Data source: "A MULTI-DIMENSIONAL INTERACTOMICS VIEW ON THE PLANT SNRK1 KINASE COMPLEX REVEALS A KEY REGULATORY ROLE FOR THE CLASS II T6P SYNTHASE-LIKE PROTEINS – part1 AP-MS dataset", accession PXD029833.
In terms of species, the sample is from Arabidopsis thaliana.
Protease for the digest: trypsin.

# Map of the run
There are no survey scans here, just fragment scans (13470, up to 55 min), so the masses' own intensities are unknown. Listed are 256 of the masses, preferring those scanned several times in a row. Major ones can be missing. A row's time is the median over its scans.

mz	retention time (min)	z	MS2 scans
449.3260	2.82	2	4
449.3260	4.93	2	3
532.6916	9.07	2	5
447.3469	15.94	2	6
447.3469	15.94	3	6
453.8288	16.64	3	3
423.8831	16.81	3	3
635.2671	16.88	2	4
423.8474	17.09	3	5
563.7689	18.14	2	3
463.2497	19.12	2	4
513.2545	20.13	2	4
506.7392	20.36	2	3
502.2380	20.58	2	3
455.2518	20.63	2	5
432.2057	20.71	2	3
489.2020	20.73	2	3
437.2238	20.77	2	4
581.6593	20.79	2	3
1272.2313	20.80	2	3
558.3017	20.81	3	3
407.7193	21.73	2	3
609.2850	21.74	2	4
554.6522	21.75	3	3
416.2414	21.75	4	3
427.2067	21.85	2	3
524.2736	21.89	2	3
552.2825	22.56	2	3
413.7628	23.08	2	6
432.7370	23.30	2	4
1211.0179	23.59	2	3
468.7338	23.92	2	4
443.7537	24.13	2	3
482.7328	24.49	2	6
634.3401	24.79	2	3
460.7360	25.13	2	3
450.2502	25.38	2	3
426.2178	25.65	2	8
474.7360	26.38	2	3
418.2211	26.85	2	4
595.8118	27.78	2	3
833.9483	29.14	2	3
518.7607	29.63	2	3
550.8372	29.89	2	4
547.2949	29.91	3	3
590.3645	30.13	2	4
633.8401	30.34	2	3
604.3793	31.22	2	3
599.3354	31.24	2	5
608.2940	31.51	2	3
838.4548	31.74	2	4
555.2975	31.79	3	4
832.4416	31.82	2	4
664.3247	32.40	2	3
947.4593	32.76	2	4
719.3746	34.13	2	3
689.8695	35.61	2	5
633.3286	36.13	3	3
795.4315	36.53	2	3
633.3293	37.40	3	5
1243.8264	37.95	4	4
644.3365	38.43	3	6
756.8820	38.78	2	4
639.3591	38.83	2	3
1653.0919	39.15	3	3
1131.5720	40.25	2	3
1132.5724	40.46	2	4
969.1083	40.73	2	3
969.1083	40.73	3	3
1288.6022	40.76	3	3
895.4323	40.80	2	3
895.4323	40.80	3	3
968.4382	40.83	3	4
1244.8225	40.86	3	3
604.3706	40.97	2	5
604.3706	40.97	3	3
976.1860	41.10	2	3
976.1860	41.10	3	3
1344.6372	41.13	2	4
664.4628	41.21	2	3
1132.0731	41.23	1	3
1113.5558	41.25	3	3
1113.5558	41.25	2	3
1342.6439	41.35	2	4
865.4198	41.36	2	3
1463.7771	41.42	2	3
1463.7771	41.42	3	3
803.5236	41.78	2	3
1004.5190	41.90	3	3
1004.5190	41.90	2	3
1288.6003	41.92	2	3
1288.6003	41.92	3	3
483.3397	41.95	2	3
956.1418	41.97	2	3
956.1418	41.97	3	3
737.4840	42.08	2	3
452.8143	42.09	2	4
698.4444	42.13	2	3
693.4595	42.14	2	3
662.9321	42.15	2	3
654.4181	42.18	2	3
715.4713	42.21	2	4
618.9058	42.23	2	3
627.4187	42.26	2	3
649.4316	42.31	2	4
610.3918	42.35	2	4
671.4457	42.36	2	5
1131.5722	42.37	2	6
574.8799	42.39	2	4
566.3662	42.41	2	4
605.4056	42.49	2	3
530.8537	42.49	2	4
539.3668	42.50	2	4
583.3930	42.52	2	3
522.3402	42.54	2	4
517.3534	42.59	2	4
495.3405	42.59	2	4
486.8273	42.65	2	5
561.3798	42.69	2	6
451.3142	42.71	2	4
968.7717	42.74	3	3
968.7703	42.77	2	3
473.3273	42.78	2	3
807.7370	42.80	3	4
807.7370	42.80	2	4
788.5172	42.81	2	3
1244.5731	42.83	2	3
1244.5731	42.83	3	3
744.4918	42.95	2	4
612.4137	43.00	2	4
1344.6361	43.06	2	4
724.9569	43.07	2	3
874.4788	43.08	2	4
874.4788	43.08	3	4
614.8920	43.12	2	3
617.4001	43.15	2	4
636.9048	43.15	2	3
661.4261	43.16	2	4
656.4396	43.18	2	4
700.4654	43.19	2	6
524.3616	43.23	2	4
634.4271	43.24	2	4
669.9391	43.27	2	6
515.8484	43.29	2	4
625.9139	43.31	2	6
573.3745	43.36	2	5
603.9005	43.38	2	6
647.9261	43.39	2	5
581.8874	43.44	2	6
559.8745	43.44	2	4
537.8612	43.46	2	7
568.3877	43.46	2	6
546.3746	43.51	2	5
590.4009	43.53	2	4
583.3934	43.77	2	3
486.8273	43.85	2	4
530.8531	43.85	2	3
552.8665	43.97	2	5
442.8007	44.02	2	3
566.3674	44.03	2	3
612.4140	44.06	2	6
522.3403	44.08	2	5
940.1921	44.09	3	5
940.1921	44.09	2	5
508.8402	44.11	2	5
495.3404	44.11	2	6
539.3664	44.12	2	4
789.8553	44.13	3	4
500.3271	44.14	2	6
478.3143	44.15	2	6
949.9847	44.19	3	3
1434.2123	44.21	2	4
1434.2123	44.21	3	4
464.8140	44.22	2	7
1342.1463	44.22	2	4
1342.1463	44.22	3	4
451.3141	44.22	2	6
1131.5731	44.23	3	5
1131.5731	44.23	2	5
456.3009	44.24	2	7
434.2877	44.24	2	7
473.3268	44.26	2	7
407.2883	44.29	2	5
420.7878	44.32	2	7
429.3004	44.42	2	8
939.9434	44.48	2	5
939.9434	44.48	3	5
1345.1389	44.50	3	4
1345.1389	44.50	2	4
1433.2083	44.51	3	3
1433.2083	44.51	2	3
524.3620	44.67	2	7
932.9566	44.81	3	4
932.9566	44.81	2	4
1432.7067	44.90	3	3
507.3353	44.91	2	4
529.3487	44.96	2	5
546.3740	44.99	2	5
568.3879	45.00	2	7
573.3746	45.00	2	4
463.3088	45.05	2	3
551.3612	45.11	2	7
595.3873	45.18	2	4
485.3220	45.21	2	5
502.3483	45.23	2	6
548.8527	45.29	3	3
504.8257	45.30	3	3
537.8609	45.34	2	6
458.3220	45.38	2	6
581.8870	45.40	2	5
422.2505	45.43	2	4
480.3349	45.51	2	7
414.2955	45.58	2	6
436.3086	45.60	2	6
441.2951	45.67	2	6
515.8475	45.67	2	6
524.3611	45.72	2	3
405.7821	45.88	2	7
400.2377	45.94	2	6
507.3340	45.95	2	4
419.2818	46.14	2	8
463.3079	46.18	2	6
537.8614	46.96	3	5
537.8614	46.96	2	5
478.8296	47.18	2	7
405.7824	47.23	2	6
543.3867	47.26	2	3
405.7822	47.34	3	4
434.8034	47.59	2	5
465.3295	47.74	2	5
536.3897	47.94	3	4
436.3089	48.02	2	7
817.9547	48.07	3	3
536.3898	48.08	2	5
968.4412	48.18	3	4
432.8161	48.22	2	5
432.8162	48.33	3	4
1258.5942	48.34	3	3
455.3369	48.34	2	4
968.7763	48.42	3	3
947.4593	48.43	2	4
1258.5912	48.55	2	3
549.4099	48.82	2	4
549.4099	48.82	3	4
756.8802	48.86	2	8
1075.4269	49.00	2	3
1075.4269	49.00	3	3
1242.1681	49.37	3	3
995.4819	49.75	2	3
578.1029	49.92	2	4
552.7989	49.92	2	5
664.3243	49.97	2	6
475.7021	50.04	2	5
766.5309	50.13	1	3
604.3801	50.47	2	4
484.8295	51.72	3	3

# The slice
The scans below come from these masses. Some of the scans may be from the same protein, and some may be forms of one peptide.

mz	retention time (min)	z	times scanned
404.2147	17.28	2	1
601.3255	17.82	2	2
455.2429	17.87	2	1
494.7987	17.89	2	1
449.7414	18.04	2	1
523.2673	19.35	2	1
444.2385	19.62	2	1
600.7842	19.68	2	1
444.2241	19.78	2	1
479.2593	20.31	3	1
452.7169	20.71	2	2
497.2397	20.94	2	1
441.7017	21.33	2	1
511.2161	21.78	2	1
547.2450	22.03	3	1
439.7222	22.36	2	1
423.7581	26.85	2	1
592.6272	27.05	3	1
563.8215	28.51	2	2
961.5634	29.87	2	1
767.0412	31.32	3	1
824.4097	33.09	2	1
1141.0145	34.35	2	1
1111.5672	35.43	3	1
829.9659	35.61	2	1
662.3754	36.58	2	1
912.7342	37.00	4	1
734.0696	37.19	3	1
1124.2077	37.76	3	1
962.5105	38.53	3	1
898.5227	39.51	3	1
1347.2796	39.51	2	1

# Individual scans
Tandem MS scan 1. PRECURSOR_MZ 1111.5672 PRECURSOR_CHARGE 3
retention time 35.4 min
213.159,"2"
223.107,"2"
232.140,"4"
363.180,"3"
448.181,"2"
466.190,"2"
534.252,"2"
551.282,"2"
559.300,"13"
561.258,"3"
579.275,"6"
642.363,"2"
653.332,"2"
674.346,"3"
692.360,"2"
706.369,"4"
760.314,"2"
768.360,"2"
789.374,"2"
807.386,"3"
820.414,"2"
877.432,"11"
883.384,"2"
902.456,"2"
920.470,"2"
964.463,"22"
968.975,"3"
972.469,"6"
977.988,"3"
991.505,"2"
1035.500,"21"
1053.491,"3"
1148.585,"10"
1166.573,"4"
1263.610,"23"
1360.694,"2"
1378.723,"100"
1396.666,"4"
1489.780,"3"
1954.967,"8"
Match: unassigned

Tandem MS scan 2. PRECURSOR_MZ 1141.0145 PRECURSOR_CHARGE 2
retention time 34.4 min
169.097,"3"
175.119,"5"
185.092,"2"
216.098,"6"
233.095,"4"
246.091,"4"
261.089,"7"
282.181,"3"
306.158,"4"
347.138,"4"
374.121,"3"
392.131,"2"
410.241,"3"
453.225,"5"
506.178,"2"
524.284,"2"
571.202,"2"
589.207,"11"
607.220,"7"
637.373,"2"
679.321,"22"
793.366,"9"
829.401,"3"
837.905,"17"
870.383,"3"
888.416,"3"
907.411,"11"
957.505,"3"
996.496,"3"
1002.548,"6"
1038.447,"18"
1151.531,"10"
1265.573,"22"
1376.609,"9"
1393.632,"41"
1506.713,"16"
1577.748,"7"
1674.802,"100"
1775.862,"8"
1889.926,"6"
Match: EMMNTPAIQNLMNNPEFMR 99%
From: Ubiquitin domain-containing protein DSK2a (DSK2A, Q9SII9)
Interpreted peaks:
1674.802,y14
1393.632,y11
679.321,y5
1265.573,y10
1038.447,y8
837.905,y14++
1506.713,y12
907.411,y7
589.207,b5-H2O
1151.531,y9
793.366,y6
1376.609,y11-NH3
1775.862,y15
1577.748,y13
261.089,b2
607.220,b5
216.098,NT internal
175.119,y1
453.225,y3
347.138,MNT internal
233.095,a2
246.091,MN internal
306.158,y2
169.097,PA internal
870.383,b8-H2O
374.121,b3-H2O
410.241,PAIQ internal
282.181,PAI internal
829.401,y14-NH3++
506.178,b4
392.131,b3
524.284,PAIQN internal

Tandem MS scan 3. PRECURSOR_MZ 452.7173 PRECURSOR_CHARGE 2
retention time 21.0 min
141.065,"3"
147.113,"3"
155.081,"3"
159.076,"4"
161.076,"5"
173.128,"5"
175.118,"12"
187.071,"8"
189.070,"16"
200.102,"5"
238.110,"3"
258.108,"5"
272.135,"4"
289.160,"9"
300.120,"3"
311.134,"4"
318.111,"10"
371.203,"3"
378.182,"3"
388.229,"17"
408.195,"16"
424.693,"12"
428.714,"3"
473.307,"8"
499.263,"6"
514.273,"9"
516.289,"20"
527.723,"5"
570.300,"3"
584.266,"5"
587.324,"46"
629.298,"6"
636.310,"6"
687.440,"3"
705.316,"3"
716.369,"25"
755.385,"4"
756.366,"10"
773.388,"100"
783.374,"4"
Match: MGEAQVNR 99%
From: RRM domain-containing protein (C24_LOCUS25672, A0A5S9YFG5)
Interpreted peaks:
773.388,y7
587.324,y5
716.369,y6
516.289,y4
388.229,y3
189.070,b2
175.118,y1
318.111,b3
756.366,y7-NH3
289.160,y2
187.071,GE internal
499.263,y4-NH3
161.076,a2
258.108,GEA internal
200.102,AQ internal
272.135,y2-NH3
159.076,GE-CO internal
570.300,y5-NH3
371.203,y3-NH3

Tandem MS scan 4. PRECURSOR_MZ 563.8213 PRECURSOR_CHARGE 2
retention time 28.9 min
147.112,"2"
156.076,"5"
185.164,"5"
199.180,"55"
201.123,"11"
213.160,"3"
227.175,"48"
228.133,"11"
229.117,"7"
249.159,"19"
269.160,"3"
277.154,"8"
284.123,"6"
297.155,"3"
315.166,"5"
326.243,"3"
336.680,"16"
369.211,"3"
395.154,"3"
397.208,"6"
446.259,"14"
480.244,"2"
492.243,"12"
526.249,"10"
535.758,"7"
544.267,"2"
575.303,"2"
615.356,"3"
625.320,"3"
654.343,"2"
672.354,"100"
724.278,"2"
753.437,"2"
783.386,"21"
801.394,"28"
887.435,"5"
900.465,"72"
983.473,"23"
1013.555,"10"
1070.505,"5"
Match: LLVEPEGLEK 99%
From: Alpha-2-macroglobulin (A2M, Q7SIH1, Bos taurus), a common contaminant
Interpreted peaks:
672.354,y6
900.465,y8
199.180,a2
227.175,b2
801.394,y7
783.386,y7-H2O
336.680,y6++
446.259,y4
201.123,VE-CO internal
1013.555,y9
526.249,PEGLE internal
229.117,VE internal
284.123,PEG internal
397.208,PEGL internal
185.164,LV-CO internal
213.160,LV internal
326.243,b3
654.343,y6-H2O
575.303,y5
147.112,y1

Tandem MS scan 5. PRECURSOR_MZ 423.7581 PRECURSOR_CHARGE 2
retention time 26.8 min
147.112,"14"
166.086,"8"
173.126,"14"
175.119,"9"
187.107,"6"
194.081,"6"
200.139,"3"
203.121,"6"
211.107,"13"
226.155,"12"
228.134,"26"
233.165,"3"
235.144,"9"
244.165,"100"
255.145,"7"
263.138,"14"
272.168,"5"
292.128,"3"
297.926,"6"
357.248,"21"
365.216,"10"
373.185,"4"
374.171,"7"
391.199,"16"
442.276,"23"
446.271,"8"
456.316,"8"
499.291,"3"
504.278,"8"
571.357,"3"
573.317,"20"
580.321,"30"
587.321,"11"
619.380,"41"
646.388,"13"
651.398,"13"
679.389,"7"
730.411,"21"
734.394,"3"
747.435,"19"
Match: VQYVLPK 99%
From: Transcription elongation factor SPT4 homolog 2 (At5g63670, Q94C60)
Interpreted peaks:
244.165,y2
619.380,y5
228.134,b2
730.411,y6-NH3
357.248,y3
747.435,y6
391.199,b3
263.138,YV internal
147.112,y1
211.107,b2-NH3
226.155,y2-H2O
235.144,YV-CO internal
504.278,QYVL internal
456.316,y4
374.171,b3-NH3
373.185,b3-H2O
292.128,QY internal
200.139,a2

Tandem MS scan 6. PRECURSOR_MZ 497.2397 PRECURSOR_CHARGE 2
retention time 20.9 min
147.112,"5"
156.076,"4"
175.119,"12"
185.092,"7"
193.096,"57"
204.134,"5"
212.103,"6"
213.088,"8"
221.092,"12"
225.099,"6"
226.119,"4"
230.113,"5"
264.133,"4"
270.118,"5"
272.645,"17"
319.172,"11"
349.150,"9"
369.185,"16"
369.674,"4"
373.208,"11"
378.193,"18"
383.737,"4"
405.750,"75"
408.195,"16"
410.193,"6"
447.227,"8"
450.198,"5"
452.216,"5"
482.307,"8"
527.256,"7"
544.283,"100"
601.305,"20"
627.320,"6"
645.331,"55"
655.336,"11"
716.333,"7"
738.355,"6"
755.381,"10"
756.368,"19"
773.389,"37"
Match: GYQTPQGSR 99%
From: hypothetical protein (AT9943_LOCUS15160, A0A7G2EYF9)
Interpreted peaks:
544.283,y5
193.096,a2
645.331,y6
773.389,y7
756.368,y7-NH3
378.193,y7-H2O++
272.645,y5++
175.119,y1
221.092,b2
319.172,y3
755.381,y7-H2O
349.150,b3
447.227,y4
527.256,y5-NH3
627.320,y6-H2O
212.103,QT-H2O internal
450.198,b4
230.113,QT internal
226.119,PQ internal
264.133,y5-NH3++

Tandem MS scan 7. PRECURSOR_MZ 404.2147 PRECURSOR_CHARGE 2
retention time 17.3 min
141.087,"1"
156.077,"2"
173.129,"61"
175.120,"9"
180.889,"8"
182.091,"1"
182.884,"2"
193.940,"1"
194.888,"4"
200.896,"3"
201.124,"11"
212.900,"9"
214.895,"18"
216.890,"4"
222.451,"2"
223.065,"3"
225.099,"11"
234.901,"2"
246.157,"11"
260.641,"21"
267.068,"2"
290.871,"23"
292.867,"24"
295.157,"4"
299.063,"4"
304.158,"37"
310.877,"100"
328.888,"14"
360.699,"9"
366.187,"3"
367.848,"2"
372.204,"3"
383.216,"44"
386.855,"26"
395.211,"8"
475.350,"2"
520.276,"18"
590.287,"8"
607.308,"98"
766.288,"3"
Match: SISHHAR 99%
From: DEAD-box ATP-dependent RNA helicase 39 (RH39, Q56X76)
Interpreted peaks:
607.308,y5
173.129,a2
383.216,y3
304.158,y5++
260.641,y4++
520.276,y4
246.157,y2
225.099,SH internal
201.124,b2
360.699,y6++
175.120,y1
395.211,p-H2O++
590.287,y5-NH3
366.187,y3-NH3

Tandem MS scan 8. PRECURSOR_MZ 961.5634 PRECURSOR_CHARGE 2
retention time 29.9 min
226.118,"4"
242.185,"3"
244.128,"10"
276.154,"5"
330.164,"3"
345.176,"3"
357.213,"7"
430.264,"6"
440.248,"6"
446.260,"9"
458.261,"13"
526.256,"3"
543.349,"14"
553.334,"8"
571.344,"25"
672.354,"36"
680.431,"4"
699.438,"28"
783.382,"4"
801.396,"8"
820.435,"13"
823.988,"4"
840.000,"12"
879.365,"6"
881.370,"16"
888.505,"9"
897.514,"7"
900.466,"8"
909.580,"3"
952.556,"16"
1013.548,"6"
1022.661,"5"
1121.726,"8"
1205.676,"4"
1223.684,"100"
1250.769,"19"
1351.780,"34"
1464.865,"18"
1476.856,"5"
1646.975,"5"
Compared with scan 4, the neutral mass is about 795.48 Da heavier. Recurring here: that scan's y4, y6, y7, y8 and y9. Moved by the same mass: scan 4's b2 to 1022.661 (b9 here), b3 to 1121.726 (b10 here).
Match: KDTIIKPLLVEPEGLEK 99%
From: Alpha-2-macroglobulin (A2M, Q7SIH1, Bos taurus), a common contaminant
Interpreted peaks:
1223.684,y11
672.354,y6
1351.780,y12
699.438,b6
571.344,b5
1250.769,b11
1464.865,y13
952.556,p-H2O++
543.349,a5
458.261,b4
840.000,y15++
244.128,b2
888.505,b16++
446.260,y4
900.466,y8
553.334,b5-H2O
801.396,y7
1121.726,b10
897.514,y16++
1013.548,y9
430.264,a4
440.248,b4-H2O
1476.856,b13
1646.975,b15
276.154,y2
1022.661,b9
783.382,y7-H2O
823.988,b15++
1205.676,y11-H2O
226.118,b2-H2O
345.176,b3
909.580,b8
242.185,IK internal
330.164,DTI internal

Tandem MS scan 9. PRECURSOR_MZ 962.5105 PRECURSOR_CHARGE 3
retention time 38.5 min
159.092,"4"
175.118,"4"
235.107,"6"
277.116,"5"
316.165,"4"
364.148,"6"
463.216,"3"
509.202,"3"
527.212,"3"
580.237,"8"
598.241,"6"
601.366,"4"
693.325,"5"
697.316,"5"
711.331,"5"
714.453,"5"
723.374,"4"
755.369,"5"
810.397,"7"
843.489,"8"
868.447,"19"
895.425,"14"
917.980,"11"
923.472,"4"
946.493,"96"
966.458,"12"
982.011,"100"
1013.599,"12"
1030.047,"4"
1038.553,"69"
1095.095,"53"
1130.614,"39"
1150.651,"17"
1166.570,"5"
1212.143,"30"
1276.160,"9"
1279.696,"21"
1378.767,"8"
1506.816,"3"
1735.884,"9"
Match: VSFEYALLAGVNDQVEHAVELAELLR 99%
From: Radical SAM superfamily protein (At2g39670, F4IVY6)
Interpreted peaks:
982.011,y18++
946.493,y17++
1038.553,y19++
1095.095,y20++
1130.614,y21++
1212.143,y22++
1279.696,y11
868.447,y15++
1150.651,y10
1013.599,y9
917.980,y16++
1378.767,y12
843.489,y7
810.397,b7
364.148,SFE internal
235.107,SF internal
714.453,y6
697.316,b6
277.116,FE internal
316.165,b3-H2O
1030.047,y19-NH3++
175.118,y1
601.366,y5
1506.816,y13
527.212,SFEY internal
463.216,b4

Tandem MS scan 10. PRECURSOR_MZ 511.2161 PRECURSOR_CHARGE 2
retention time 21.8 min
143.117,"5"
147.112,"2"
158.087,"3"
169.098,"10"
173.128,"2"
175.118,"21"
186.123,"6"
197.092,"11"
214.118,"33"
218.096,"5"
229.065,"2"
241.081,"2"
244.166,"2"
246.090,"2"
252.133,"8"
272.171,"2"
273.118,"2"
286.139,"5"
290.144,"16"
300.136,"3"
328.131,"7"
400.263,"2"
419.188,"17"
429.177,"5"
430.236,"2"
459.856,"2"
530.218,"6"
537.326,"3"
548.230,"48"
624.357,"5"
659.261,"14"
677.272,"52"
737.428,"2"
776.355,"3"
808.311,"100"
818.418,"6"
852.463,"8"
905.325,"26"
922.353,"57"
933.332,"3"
Match: VNMEEEDR 99%
From: RRM domain-containing protein (C24_LOCUS25672, A0A5S9YFG5)
Interpreted peaks:
808.311,y6
922.353,y7
677.272,y5
548.230,y4
214.118,b2
905.325,y7-NH3
175.118,y1
419.188,y3
290.144,y2
659.261,y5-H2O
197.092,b2-NH3
328.131,b3-NH3
530.218,y4-H2O
186.123,a2
218.096,NM-CO internal
273.118,y2-NH3
246.090,NM internal

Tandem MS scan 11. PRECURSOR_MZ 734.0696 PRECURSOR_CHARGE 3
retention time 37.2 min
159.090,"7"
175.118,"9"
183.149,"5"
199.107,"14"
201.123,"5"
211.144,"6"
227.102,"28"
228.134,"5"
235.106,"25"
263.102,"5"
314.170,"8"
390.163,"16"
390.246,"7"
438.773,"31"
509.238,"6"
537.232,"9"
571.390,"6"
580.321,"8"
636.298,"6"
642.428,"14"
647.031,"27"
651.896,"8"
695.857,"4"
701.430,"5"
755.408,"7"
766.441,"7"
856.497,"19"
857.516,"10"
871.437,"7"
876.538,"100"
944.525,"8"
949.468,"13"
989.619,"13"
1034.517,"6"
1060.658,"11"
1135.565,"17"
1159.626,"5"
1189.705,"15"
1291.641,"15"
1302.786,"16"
Match: DFPEYFVLEAIPHAIAIVR 90%
From: Transcription initiation factor TFIID subunit 2 (TAF2, Q8LPF0)
Interpreted peaks:
876.538,y8
438.773,y8++
227.102,PE internal
235.106,a2
856.497,y15++
1302.786,y12
390.163,PEY internal
1189.705,y11
642.428,y6
199.107,PE-CO internal
989.619,y9
1060.658,y10
175.118,y1
537.232,FPEY internal
651.896,y12++
314.170,LEA internal
390.246,y7++
571.390,y5
636.298,PEYFV internal
211.144,IP internal
701.430,y13++
263.102,b2
183.149,IP-CO internal

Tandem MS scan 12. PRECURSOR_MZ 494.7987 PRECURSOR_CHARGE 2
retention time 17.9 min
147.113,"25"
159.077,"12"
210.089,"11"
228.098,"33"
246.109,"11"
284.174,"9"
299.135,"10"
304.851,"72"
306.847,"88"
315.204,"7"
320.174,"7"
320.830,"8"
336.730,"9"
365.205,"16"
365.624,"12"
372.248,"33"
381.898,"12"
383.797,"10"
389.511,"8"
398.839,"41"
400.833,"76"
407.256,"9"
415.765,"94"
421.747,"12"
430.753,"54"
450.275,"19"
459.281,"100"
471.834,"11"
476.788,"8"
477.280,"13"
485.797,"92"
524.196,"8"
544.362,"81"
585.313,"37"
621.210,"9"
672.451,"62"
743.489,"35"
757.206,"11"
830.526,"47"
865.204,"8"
Match: ASSAKQRLK 99%
From: Albumin (ALB, P02768, Homo sapiens), a common contaminant
Interpreted peaks:
459.281,y8++
415.765,y7++
485.797,p-H2O++
544.362,y4
672.451,y5
830.526,y7
743.489,y6
228.098,b3-H2O
372.248,y6++
147.113,y1
450.275,y8-H2O++
365.205,b7++
159.077,b2
421.747,b8++
246.109,b3
299.135,b4-H2O
336.730,y5++
407.256,y7-NH3++

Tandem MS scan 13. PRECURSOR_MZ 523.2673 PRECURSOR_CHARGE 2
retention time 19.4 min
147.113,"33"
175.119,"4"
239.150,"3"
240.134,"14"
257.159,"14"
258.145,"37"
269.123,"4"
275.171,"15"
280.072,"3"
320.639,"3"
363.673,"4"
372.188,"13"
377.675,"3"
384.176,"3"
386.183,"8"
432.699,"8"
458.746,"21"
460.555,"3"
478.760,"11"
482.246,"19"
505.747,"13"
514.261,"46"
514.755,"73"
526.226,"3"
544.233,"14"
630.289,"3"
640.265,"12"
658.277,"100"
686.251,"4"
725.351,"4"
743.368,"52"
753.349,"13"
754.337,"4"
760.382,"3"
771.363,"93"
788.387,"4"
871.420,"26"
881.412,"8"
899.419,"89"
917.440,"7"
Match: EREENLQK 99%
From: DExH-box ATP-dependent RNA helicase DExH12 (BRR2A, Q9SYP1)
Interpreted peaks:
658.277,b5
771.363,b6
899.419,b7
514.755,p-NH3++
743.368,a6
514.261,p-H2O++
258.145,y2-NH3
147.113,y1
871.420,a7
458.746,y7++
275.171,y2
544.233,b4
257.159,y2-H2O
753.349,b6-H2O
640.265,b5-H2O
881.412,b7-H2O
386.183,b6++
269.123,b2-NH3
754.337,b6-NH3
760.382,y6
377.675,b6-NH3++
320.639,b5-H2O++
526.226,b4-H2O

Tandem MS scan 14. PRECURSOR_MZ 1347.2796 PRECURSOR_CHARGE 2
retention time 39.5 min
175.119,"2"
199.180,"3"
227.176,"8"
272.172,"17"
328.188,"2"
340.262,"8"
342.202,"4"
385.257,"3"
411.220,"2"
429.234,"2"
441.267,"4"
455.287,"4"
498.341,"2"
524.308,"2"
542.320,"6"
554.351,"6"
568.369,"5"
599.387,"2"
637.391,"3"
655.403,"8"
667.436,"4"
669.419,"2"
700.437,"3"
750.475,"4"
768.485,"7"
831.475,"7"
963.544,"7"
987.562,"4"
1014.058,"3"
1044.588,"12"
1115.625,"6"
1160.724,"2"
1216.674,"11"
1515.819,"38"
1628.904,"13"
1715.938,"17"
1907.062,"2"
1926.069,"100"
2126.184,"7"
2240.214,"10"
Match: LLLLDVTPLSLGLETAGGVMTTLIPR 99%
From: Heat shock 70 kDa protein 1 (HSP70-1, P22953)
Interpreted peaks:
1926.069,y19
1515.819,y15
272.172,y2
1715.938,y17
1628.904,y16
1044.588,y10
1216.674,y12
227.176,b2
340.262,b3
963.544,y19++
768.485,b7
2126.184,y21
831.475,y7
1115.625,y11
568.369,b5
342.202,LLD internal
750.475,b7-H2O
667.436,b6
987.562,y9
441.267,LLDV internal
455.287,LLLD internal
385.257,y3
199.180,a2
700.437,y6
1014.058,y20++
599.387,y5
1160.724,b11-H2O
429.234,LDVT internal
328.188,LDV internal
175.119,y1
498.341,y4

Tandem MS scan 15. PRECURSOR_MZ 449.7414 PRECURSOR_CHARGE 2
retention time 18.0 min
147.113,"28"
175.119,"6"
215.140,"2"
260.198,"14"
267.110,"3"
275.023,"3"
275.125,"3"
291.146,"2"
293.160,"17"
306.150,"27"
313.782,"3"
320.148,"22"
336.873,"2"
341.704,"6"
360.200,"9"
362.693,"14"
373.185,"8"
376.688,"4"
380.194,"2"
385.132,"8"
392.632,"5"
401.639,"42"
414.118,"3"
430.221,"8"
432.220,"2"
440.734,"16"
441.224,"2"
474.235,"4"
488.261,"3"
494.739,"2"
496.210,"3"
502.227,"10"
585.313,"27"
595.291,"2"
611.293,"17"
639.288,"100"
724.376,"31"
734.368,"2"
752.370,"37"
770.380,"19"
Match: SEREHIK 90%
From: Protein RRC1 (RRC1, Q9C5J3)
Interpreted peaks:
639.288,b5
752.370,b6
724.376,a6
147.113,y1
320.148,b5++
611.293,a5
440.734,p-H2O++
260.198,y2
502.227,b4
373.185,b3
341.704,y5++
376.688,b6++
474.235,a4
267.110,EH internal
734.368,b6-H2O
441.224,p-NH3++
380.194,EHI internal

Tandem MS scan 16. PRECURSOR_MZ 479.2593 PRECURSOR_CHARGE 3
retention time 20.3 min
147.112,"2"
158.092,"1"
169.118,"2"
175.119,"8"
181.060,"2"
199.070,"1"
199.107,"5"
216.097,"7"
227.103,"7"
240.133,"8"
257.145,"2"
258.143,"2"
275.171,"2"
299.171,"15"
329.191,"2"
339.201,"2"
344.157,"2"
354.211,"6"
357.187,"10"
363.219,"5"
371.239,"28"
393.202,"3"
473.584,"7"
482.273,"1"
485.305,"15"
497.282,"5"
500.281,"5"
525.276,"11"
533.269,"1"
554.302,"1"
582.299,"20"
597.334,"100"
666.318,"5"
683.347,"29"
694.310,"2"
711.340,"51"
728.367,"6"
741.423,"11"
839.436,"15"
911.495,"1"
Match: REAPAGEKPEPVR 99%
From: Small ribosomal subunit protein uS19x (RPS15D, Q9FY64)
Interpreted peaks:
597.334,y5
711.340,b7
683.347,a7
371.239,y3
582.299,b6
839.436,b8
299.171,y5++
525.276,b5
357.187,b3
175.119,y1
240.133,APA internal
473.584,p-NH3+++
227.103,PE internal
354.211,y3-NH3
500.281,y4
199.107,PE-CO internal
363.219,y6++
497.282,a5
258.143,EK internal
329.191,a3
694.310,b7-NH3
554.302,a6
533.269,b10++
482.273,y4-H2O
911.495,y8
158.092,y1-NH3

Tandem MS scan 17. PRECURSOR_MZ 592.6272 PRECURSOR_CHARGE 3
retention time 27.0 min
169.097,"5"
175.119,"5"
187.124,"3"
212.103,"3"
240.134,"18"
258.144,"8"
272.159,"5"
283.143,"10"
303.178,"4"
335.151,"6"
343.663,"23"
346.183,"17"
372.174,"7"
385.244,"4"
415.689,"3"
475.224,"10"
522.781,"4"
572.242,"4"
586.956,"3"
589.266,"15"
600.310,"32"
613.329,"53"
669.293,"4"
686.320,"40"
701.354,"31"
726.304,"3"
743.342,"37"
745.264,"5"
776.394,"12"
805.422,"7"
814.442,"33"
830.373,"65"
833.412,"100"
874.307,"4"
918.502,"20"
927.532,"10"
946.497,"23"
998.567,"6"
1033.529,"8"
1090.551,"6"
Match: RLEVDYGLSGPNEGNR 99%
From: Protein RRC1 (RRC1, Q9C5J3)
Interpreted peaks:
833.412,b7
830.373,y8
613.329,b5
686.320,y6
743.342,y7
343.663,y6++
946.497,b8
918.502,a8
240.134,GLS-H2O internal
346.183,y3
589.266,y5
776.394,b6
475.224,y4
258.144,GLS internal
1033.529,b9
372.174,y7++
805.422,a7
1090.551,b10
335.151,y6-NH3++
175.119,y1
669.293,y6-NH3
572.242,y5-NH3
212.103,PN internal
415.689,y8++
586.956,p-NH3+++

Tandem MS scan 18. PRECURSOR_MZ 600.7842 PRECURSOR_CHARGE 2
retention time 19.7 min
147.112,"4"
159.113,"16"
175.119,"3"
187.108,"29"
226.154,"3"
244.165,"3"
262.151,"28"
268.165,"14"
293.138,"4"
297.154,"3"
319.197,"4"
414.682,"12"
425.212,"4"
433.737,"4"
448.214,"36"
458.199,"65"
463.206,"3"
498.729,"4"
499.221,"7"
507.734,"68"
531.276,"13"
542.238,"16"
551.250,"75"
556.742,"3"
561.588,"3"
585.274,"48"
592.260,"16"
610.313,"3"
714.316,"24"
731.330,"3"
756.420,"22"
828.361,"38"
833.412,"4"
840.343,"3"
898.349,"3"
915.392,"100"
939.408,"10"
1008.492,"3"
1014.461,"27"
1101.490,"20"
Match: VSVSNEHGESR 99%
From: hypothetical protein (AT9943_LOCUS15160, A0A7G2EYF9)
Interpreted peaks:
915.392,y8
551.250,y10++
507.734,y9++
458.199,y8++
585.274,y5
828.361,y7
448.214,y4
187.108,b2
262.151,y2
1014.461,y9
714.316,y6
1101.490,y10
159.113,a2
268.165,b3-H2O
414.682,y7++
939.408,b9
499.221,y9-NH3++
293.138,y5++
498.729,y9-H2O++
175.119,y1

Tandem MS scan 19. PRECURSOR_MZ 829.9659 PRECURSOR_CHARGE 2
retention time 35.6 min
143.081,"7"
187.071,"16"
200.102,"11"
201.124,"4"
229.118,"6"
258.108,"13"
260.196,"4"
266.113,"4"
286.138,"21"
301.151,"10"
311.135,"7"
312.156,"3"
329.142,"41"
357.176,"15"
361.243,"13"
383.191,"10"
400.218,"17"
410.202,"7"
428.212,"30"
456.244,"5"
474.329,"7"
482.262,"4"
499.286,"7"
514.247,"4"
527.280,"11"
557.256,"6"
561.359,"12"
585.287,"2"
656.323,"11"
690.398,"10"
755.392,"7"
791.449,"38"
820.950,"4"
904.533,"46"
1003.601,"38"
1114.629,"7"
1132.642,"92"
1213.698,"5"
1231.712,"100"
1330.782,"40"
Match: AAGEVVEVLTESLTLK 99%
From: Protein RRC1 (RRC1, Q9C5J3) (or a close relative)
Interpreted peaks:
1231.712,y11
1132.642,y10
904.533,y8
329.142,b4
1330.782,y12
791.449,y7
1003.601,y9
428.212,b5
286.138,GEV internal
400.218,a5
187.071,GE internal
357.176,AGEV internal
258.108,AGE internal
361.243,y3
561.359,y5
200.102,b3
527.280,b6
656.323,b7
301.151,a4
690.398,y6
1114.629,y10-H2O
143.081,b2
499.286,a6
410.202,b5-H2O
755.392,b8
311.135,b4-H2O
474.329,y4
229.118,EV internal
1213.698,y11-H2O
820.950,p-H2O++
260.196,y2
201.124,SL internal

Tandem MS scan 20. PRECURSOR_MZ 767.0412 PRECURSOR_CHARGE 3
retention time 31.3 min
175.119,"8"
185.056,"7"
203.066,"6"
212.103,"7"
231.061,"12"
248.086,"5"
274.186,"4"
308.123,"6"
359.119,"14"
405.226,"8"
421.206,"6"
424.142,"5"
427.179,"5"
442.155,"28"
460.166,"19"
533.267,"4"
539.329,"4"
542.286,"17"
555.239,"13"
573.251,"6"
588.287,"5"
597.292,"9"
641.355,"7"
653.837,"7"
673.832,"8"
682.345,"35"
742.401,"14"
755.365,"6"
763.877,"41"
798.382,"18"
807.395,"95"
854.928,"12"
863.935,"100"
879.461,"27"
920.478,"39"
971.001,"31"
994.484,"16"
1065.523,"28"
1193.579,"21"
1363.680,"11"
Match: DDQTLLSYGLQADHTVHMVR 99%
From: Ubiquitin domain-containing protein DSK2a (DSK2A, Q9SII9)
Interpreted peaks:
863.935,y15++
807.395,y14++
763.877,y13++
920.478,y16++
682.345,y12++
971.001,y17++
1065.523,y9
442.155,b4-H2O
879.461,y7
1193.579,y10
460.166,b4
798.382,y14-H2O++
542.286,y4
994.484,y8
742.401,y6
359.119,b3
555.239,b5-H2O
231.061,b2
854.928,y15-H2O++
1363.680,y12
597.292,y10++
673.832,y12-NH3++
175.119,y1
405.226,y3
641.355,y5
653.837,y11++
203.066,a2
308.123,SYG internal
421.206,LSYG internal
573.251,b5
588.287,y10-H2O++
274.186,y2
533.267,y9++

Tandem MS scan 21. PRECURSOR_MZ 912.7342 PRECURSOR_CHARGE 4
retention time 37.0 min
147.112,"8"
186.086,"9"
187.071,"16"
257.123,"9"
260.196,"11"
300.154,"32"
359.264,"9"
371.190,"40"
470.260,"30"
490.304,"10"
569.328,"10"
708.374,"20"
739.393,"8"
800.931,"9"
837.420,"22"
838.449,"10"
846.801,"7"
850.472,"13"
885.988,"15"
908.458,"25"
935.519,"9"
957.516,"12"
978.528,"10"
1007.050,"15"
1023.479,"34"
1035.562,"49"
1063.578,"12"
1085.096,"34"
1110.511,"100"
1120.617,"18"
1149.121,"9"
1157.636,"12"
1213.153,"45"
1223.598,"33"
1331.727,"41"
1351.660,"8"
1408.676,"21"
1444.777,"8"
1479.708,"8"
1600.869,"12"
Match: DALAVVGDIIHQVKPDEIVGVAGQLSDAESMMVLK 99%
From: NADH dehydrogenase [ubiquinone] iron-sulfur protein 1, mitochondrial (EMB1467, Q9FGI6)
Interpreted peaks:
1110.511,y10
1035.562,b20++
1213.153,b24++
1331.727,b13
371.190,b4
1023.479,y9
1085.096,b21++
1223.598,y11
300.154,b3
470.260,b5
908.458,y8
837.420,y7
1408.676,y13
708.374,y6
1120.617,b22++
187.071,b2
1007.050,b19++
957.516,b18++
260.196,y2
569.328,b6
490.304,y4
257.123,AGQ internal
186.086,GQ internal
359.264,y3
1149.121,b23++
1479.708,y14
147.112,y1
1351.660,y12
846.801,b25+++

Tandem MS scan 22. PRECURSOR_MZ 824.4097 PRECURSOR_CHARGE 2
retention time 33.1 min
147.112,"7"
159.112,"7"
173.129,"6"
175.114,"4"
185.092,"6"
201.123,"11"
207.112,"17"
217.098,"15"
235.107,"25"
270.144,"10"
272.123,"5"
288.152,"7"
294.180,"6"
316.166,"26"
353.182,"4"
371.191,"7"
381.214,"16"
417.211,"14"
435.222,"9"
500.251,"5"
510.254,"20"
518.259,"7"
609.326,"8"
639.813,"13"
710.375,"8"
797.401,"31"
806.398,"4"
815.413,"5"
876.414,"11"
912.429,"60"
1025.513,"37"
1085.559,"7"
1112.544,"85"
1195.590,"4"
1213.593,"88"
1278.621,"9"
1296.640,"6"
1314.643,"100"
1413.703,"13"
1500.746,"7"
Match: FSVTTSLDSTVESFK 99%
From: Ubiquitin domain-containing protein DSK2a (DSK2A, Q9SII9)
Interpreted peaks:
1314.643,y12
1213.593,y11
1112.544,y10
912.429,y8
1025.513,y9
797.401,y7
316.166,b3-H2O
235.107,b2
510.254,y4
207.112,a2
381.214,y3
217.098,b2-H2O
417.211,b4-H2O
1413.703,y13
201.123,VT internal
435.222,b4
710.375,y6
609.326,y5
1500.746,y14
147.112,y1
518.259,b5-H2O
294.180,y2
173.129,VT-CO internal
1296.640,y12-H2O
1195.590,y11-H2O

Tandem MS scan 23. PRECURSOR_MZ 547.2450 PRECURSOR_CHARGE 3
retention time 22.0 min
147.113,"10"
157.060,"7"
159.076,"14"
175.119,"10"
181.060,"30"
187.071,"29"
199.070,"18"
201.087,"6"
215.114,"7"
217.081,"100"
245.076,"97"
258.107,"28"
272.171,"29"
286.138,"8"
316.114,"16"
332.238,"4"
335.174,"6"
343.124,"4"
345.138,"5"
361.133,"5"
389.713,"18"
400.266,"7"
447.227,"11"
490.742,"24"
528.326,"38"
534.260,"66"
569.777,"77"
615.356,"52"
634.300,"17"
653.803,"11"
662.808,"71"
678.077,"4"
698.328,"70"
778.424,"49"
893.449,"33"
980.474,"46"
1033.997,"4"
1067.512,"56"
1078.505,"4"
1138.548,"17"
Match: DEAGEASSDYSGAKPR 99%
From: hypothetical protein (AT9943_LOCUS15160, A0A7G2EYF9)
Interpreted peaks:
217.081,a2
245.076,b2
569.777,y11++
662.808,y13++
698.328,y14++
534.260,y10++
1067.512,y10
615.356,y6
778.424,y7
980.474,y9
528.326,y5
893.449,y8
187.071,GE internal
272.171,y2
258.107,EAG internal
490.742,y9++
389.713,y7++
1138.548,y11
634.300,y12++
316.114,b3
159.076,AS internal
653.803,y13-H2O++
447.227,y8++
175.119,y1
400.266,y3
201.087,EA internal
361.133,ASSD internal
345.138,GEAS internal

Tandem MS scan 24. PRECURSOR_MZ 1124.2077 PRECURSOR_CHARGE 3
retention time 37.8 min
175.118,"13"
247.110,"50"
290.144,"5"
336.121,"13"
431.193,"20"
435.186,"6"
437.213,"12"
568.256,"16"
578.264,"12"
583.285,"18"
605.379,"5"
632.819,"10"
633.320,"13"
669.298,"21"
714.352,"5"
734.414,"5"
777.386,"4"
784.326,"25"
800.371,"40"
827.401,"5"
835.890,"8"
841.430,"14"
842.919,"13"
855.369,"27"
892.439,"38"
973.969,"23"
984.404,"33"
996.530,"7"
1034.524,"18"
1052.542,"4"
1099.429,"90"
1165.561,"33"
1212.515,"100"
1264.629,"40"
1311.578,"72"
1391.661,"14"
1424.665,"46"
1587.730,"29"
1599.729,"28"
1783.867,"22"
Match: ILQHIEEGNMVYGDIAYLVLDEADTMFDR 99%
From: DEAD-box ATP-dependent RNA helicase 39 (RH39, Q56X76)
Interpreted peaks:
1212.515,y10
1099.429,y9
1311.578,y11
1424.665,y12
1264.629,b11
800.371,b14++
892.439,b16++
984.404,y8
1165.561,b10
1587.730,y13
1599.729,b14
855.369,y7
784.326,y6
973.969,b17++
1783.867,b16
669.298,y5
1034.524,b9
583.285,b10++
568.256,y4
633.320,b11++ 13C
175.118,y1
437.213,y3
632.819,b11++
435.186,VYGD internal
714.352,b12++
605.379,b5
734.414,b6
290.144,y2

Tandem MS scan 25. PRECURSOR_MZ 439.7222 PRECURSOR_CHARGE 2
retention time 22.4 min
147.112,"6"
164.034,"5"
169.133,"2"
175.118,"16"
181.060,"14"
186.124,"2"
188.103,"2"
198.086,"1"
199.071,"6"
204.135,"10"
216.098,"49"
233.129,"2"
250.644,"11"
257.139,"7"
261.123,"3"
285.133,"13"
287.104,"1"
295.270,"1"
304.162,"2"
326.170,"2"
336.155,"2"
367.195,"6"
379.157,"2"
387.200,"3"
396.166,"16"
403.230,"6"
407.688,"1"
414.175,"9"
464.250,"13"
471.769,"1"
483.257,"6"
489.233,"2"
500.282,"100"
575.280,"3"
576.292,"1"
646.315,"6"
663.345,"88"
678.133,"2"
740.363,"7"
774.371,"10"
Match: SQYPVER 99%
From: SNF1-related protein kinase catalytic subunit alpha KIN10 (KIN10, Q38997)
Interpreted peaks:
500.282,y4
663.345,y5
216.098,b2
175.118,y1
250.644,y4++
774.371,y6-NH3
403.230,y3
646.315,y5-NH3
483.257,y4-NH3
199.071,b2-NH3
575.280,b5
387.200,y6-H2O++
261.123,YP internal
304.162,y2
188.103,a2
379.157,b3
489.233,YPVE internal
233.129,YP-CO internal
326.170,PVE internal
198.086,b2-H2O

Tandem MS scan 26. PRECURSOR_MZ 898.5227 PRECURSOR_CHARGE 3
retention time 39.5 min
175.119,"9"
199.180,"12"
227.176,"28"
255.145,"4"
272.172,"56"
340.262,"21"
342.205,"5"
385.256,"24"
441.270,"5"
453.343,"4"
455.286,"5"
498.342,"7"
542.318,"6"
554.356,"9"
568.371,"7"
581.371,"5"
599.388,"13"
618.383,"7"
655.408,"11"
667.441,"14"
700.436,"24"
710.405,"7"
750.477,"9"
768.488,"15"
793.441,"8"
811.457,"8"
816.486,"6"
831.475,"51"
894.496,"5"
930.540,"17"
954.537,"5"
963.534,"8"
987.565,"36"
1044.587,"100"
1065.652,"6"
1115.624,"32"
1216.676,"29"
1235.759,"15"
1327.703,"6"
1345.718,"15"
Same neutral mass as scan 14, at another charge and at about the same time. The peaks in common include scan 14's y5, y6, y7, y9, y10, y11, y12 and y19++.
Match: LLLLDVTPLSLGLETAGGVMTTLIPR 99%
From: Heat shock 70 kDa protein 1 (HSP70-1, P22953)
Interpreted peaks:
1044.587,y10
272.172,y2
831.475,y7
987.565,y9
1115.624,y11
1216.676,y12
227.176,b2
700.436,y6
385.256,y3
340.262,b3
930.540,y8
768.488,b7
1345.718,y13
1235.759,b12
667.441,b6
599.388,y5
199.180,a2
750.477,b7-H2O
175.119,y1
963.534,y19++
568.371,b5
498.342,y4
1065.652,b10
1327.703,y13-H2O
342.205,y6-NH3++
954.537,y19-H2O++
455.286,LLLD internal
441.270,LLDV internal
581.371,y5-H2O
453.343,b4
255.145,y2-NH3

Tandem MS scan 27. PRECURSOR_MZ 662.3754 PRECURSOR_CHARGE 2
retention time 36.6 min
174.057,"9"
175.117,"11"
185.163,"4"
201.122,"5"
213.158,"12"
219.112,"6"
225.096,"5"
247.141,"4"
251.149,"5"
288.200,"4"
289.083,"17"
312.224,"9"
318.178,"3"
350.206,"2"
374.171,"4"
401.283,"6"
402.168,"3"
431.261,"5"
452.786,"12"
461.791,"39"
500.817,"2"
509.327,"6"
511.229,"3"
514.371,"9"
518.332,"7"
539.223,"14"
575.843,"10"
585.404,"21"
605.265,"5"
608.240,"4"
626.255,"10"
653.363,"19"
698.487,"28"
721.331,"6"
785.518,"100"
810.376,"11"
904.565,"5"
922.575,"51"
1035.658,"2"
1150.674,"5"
Match: [Acetyl]-MDLHSLALILR 99%
From: Importin beta-like SAD2 (SAD2, F4IRR2)
Interpreted peaks:
785.518,y7
922.575,y8
461.791,y8++
698.487,y6
585.404,y5
653.363,p-H2O++
289.083,b2
539.223,b4
452.786,y8-H2O++
175.117,y1
810.376,b7
626.255,b5
575.843,y10++
514.371,y4
174.057,b1
518.332,y9++
509.327,y9-H2O++
401.283,y3
721.331,b6-H2O
251.149,LH internal
1150.674,y10
904.565,y8-H2O
201.122,SL internal
225.096,HS internal
288.200,y2
374.171,a3
608.240,b5-H2O
511.229,a4
402.168,b3
1035.658,y9

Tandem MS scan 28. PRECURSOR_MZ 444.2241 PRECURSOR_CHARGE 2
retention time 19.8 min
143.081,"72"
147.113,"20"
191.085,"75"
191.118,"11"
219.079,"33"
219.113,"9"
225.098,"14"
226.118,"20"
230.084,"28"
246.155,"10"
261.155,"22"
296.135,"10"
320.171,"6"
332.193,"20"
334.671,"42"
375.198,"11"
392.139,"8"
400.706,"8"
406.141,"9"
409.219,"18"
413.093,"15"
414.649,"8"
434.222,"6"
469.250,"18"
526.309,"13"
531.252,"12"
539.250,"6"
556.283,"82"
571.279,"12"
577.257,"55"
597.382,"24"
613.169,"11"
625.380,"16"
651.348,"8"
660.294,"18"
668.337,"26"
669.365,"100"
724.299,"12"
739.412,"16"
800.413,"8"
Match: SMISHANK 99%
From: DUF7798 domain-containing protein (At2g15860, A0A178VMJ6)
Interpreted peaks:
669.365,y6
556.283,y5
191.085,a2
219.079,b2
261.155,y2
147.113,y1
332.193,y3
469.250,y4
409.219,ISHA internal
225.098,SH internal
724.299,b7-NH3
296.135,SHA internal
800.413,y7
400.706,y7++
651.348,y6-H2O
539.250,y5-NH3

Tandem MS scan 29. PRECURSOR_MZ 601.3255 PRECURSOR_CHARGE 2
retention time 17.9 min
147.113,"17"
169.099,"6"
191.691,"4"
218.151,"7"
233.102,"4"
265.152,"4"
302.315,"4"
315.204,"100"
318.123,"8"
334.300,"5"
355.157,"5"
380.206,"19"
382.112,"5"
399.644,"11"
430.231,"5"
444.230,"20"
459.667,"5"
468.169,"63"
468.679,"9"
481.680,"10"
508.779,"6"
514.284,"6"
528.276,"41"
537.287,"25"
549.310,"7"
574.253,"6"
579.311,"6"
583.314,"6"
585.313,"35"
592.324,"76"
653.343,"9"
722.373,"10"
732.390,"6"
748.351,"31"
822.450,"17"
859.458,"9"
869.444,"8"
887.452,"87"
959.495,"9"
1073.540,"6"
Match: KGGHTATPHPAK 99%
From: Histone deacetylase HDT2 (HDT2, Q56WH4)
Interpreted peaks:
315.204,y3
887.452,b9
592.324,p-H2O++
528.276,b11++
537.287,y11++
444.230,b9++
380.206,b4
147.113,y1
822.450,y8
653.343,b7
859.458,a9
869.444,b9-H2O
218.151,y2
549.310,y5
1073.540,y11
169.099,b2-NH3
732.390,b8-H2O

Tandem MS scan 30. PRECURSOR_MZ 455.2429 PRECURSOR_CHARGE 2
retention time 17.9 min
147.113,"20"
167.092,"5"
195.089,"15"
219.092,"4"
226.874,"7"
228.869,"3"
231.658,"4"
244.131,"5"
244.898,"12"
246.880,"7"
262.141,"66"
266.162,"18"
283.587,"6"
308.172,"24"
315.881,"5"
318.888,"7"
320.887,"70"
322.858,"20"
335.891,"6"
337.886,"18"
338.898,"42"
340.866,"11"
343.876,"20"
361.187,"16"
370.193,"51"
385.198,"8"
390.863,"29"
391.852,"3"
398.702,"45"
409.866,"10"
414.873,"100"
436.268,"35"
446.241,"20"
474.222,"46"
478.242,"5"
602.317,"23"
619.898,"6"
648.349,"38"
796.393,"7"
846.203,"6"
Match: LGHKPDDK 99%
From: Pentatricopeptide repeat-containing protein At1g19525 (At1g19525, Q940Z1)
Interpreted peaks:
262.141,y2
370.193,y6++
474.222,y4
398.702,y7++
648.349,b6
436.268,b4
308.172,b3
602.317,y5
147.113,y1
446.241,p-H2O++
266.162,HK internal
361.187,y6-H2O++
195.089,GH internal
796.393,y7
478.242,HKPD internal
244.131,y2-H2O
167.092,GH-CO internal

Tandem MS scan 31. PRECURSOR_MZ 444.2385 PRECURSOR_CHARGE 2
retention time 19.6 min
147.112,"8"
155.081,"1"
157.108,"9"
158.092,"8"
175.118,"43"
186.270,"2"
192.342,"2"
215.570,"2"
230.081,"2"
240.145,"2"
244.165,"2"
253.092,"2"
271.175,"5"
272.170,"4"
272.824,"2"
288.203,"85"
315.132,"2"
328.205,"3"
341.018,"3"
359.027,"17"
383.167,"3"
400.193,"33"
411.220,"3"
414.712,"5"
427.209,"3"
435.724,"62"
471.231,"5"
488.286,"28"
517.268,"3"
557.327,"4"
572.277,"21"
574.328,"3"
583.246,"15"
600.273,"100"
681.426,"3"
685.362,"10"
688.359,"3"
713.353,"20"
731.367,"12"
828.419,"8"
Match: RQDAEIR 98%
From: Protein FLX-like 3 (FLXL3, Q9C717)
Interpreted peaks:
600.273,b5
288.203,y2
435.724,p-NH3++
175.118,y1
400.193,b3
488.286,y4
572.277,a5
713.353,b6
583.246,b5-NH3
731.367,y6
685.362,a6
157.108,y1-H2O
158.092,y1-NH3
271.175,y2-NH3
471.231,b4
383.167,b3-NH3
315.132,QDA internal

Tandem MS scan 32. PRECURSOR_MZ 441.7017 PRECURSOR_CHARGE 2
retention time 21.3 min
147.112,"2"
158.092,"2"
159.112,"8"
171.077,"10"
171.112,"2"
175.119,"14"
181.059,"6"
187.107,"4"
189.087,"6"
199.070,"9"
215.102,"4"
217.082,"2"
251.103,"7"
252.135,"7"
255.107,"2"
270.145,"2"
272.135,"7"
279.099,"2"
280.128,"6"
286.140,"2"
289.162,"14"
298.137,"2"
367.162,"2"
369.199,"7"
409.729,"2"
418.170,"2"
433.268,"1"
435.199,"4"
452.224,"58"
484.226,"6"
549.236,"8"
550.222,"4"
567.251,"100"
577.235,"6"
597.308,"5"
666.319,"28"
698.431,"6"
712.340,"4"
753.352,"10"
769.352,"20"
Match: ESVDYNR 99%
From: Mutator-like transposase (A0MEZ6)
Interpreted peaks:
567.251,y4
452.224,y3
666.319,y5
175.119,y1
289.162,y2
753.352,y6
199.070,b2-H2O
549.236,y4-H2O
159.112,SV-CO internal
251.103,DY-CO internal
272.135,y2-NH3
189.087,a2
550.222,y4-NH3
435.199,y3-NH3
187.107,SV internal
215.102,VD internal
217.082,b2
158.092,y1-NH3
298.137,b3-H2O
279.099,DY internal

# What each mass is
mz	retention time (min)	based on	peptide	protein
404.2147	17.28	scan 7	SISHHAR	RH39
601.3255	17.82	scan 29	KGGHTATPHPAK	HDT2
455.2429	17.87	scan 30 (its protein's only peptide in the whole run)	LGHKPDDK	At1g19525 (rests on one peptide)
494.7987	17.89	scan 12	ASSAKQRLK	ALB of Homo sapiens, a contaminant
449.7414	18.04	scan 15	SEREHIK	RRC1
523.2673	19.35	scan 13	EREENLQK	BRR2A
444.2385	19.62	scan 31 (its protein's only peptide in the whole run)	RQDAEIR	FLXL3 (rests on one peptide)
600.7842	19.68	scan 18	VSVSNEHGESR	hypothetical protein (A0A7G2EYF9)
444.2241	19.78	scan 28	SMISHANK	DUF7798 domain-containing protein (A0A178VMJ6)
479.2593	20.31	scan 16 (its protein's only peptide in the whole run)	REAPAGEKPEPVR	RPS15D (rests on one peptide)
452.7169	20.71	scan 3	MGEAQVNR	RRM domain-containing protein (A0A5S9YFG5)
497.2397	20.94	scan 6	GYQTPQGSR	hypothetical protein (A0A7G2EYF9)
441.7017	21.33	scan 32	ESVDYNR	Mutator-like transposase (A0MEZ6)
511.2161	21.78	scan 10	VNMEEEDR	RRM domain-containing protein (A0A5S9YFG5)
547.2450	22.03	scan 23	DEAGEASSDYSGAKPR	hypothetical protein (A0A7G2EYF9)
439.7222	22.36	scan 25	SQYPVER	KIN10
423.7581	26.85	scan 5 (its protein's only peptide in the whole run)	VQYVLPK	At5g63670 (rests on one peptide)
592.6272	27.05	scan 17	RLEVDYGLSGPNEGNR	RRC1
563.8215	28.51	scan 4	LLVEPEGLEK	A2M of Bos taurus, a contaminant
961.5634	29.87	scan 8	KDTIIKPLLVEPEGLEK	A2M of Bos taurus, a contaminant
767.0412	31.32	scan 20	DDQTLLSYGLQADHTVHMVR	DSK2A
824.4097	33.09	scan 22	FSVTTSLDSTVESFK	DSK2A
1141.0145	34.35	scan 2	EMMNTPAIQNLMNNPEFMR	DSK2A
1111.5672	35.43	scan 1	not assigned	-
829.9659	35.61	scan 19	AAGEVVEVLTESLTLK	RRC1 (or a close relative)
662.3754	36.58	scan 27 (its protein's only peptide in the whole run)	[Acetyl]-MDLHSLALILR	SAD2 (rests on one peptide)
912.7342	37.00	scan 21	DALAVVGDIIHQVKPDEIVGVAGQLSDAESMMVLK	EMB1467
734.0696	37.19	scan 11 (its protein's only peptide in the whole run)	DFPEYFVLEAIPHAIAIVR	TAF2 (rests on one peptide)
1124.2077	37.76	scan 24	ILQHIEEGNMVYGDIAYLVLDEADTMFDR	RH39
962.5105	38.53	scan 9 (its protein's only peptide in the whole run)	VSFEYALLAGVNDQVEHAVELAELLR	Radical SAM superfamily protein (F4IVY6) (rests on one peptide)
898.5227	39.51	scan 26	LLLLDVTPLSLGLETAGGVMTTLIPR	HSP70-1
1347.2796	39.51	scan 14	LLLLDVTPLSLGLETAGGVMTTLIPR	HSP70-1

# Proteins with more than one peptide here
- Scans 2, 20 and 22: 3 peptides of Ubiquitin domain-containing protein DSK2a (DSK2A, Q9SII9). These scans cover residues 30-44, 69-88 and 168-186 of its 538 residues.
- Scans 3 and 10: 2 peptides of RRM domain-containing protein (C24_LOCUS25672, A0A5S9YFG5). These scans cover residues 69-76 and 316-323 of its 708 residues.
- Scans 4 and 8: 2 peptides of Alpha-2-macroglobulin (A2M, Q7SIH1, Bos taurus), a common contaminant. These scans cover residues 897-913 of its 1510 residues.
- Scans 6, 18 and 23: 3 peptides of hypothetical protein (AT9943_LOCUS15160, A0A7G2EYF9). These scans cover residues 88-98, 326-341 and 360-368 of its 931 residues.
- Scans 7 and 24: 2 peptides of DEAD-box ATP-dependent RNA helicase 39 (RH39, Q56X76). These scans cover residues 211-217 and 250-278 of its 621 residues.
- Scans 15, 17 and 19: 3 peptides of Protein RRC1 (RRC1, Q9C5J3). These scans cover residues 472-487, 694-700 and 834-849 of its 946 residues. 1 of the peptides could also come from a close relative.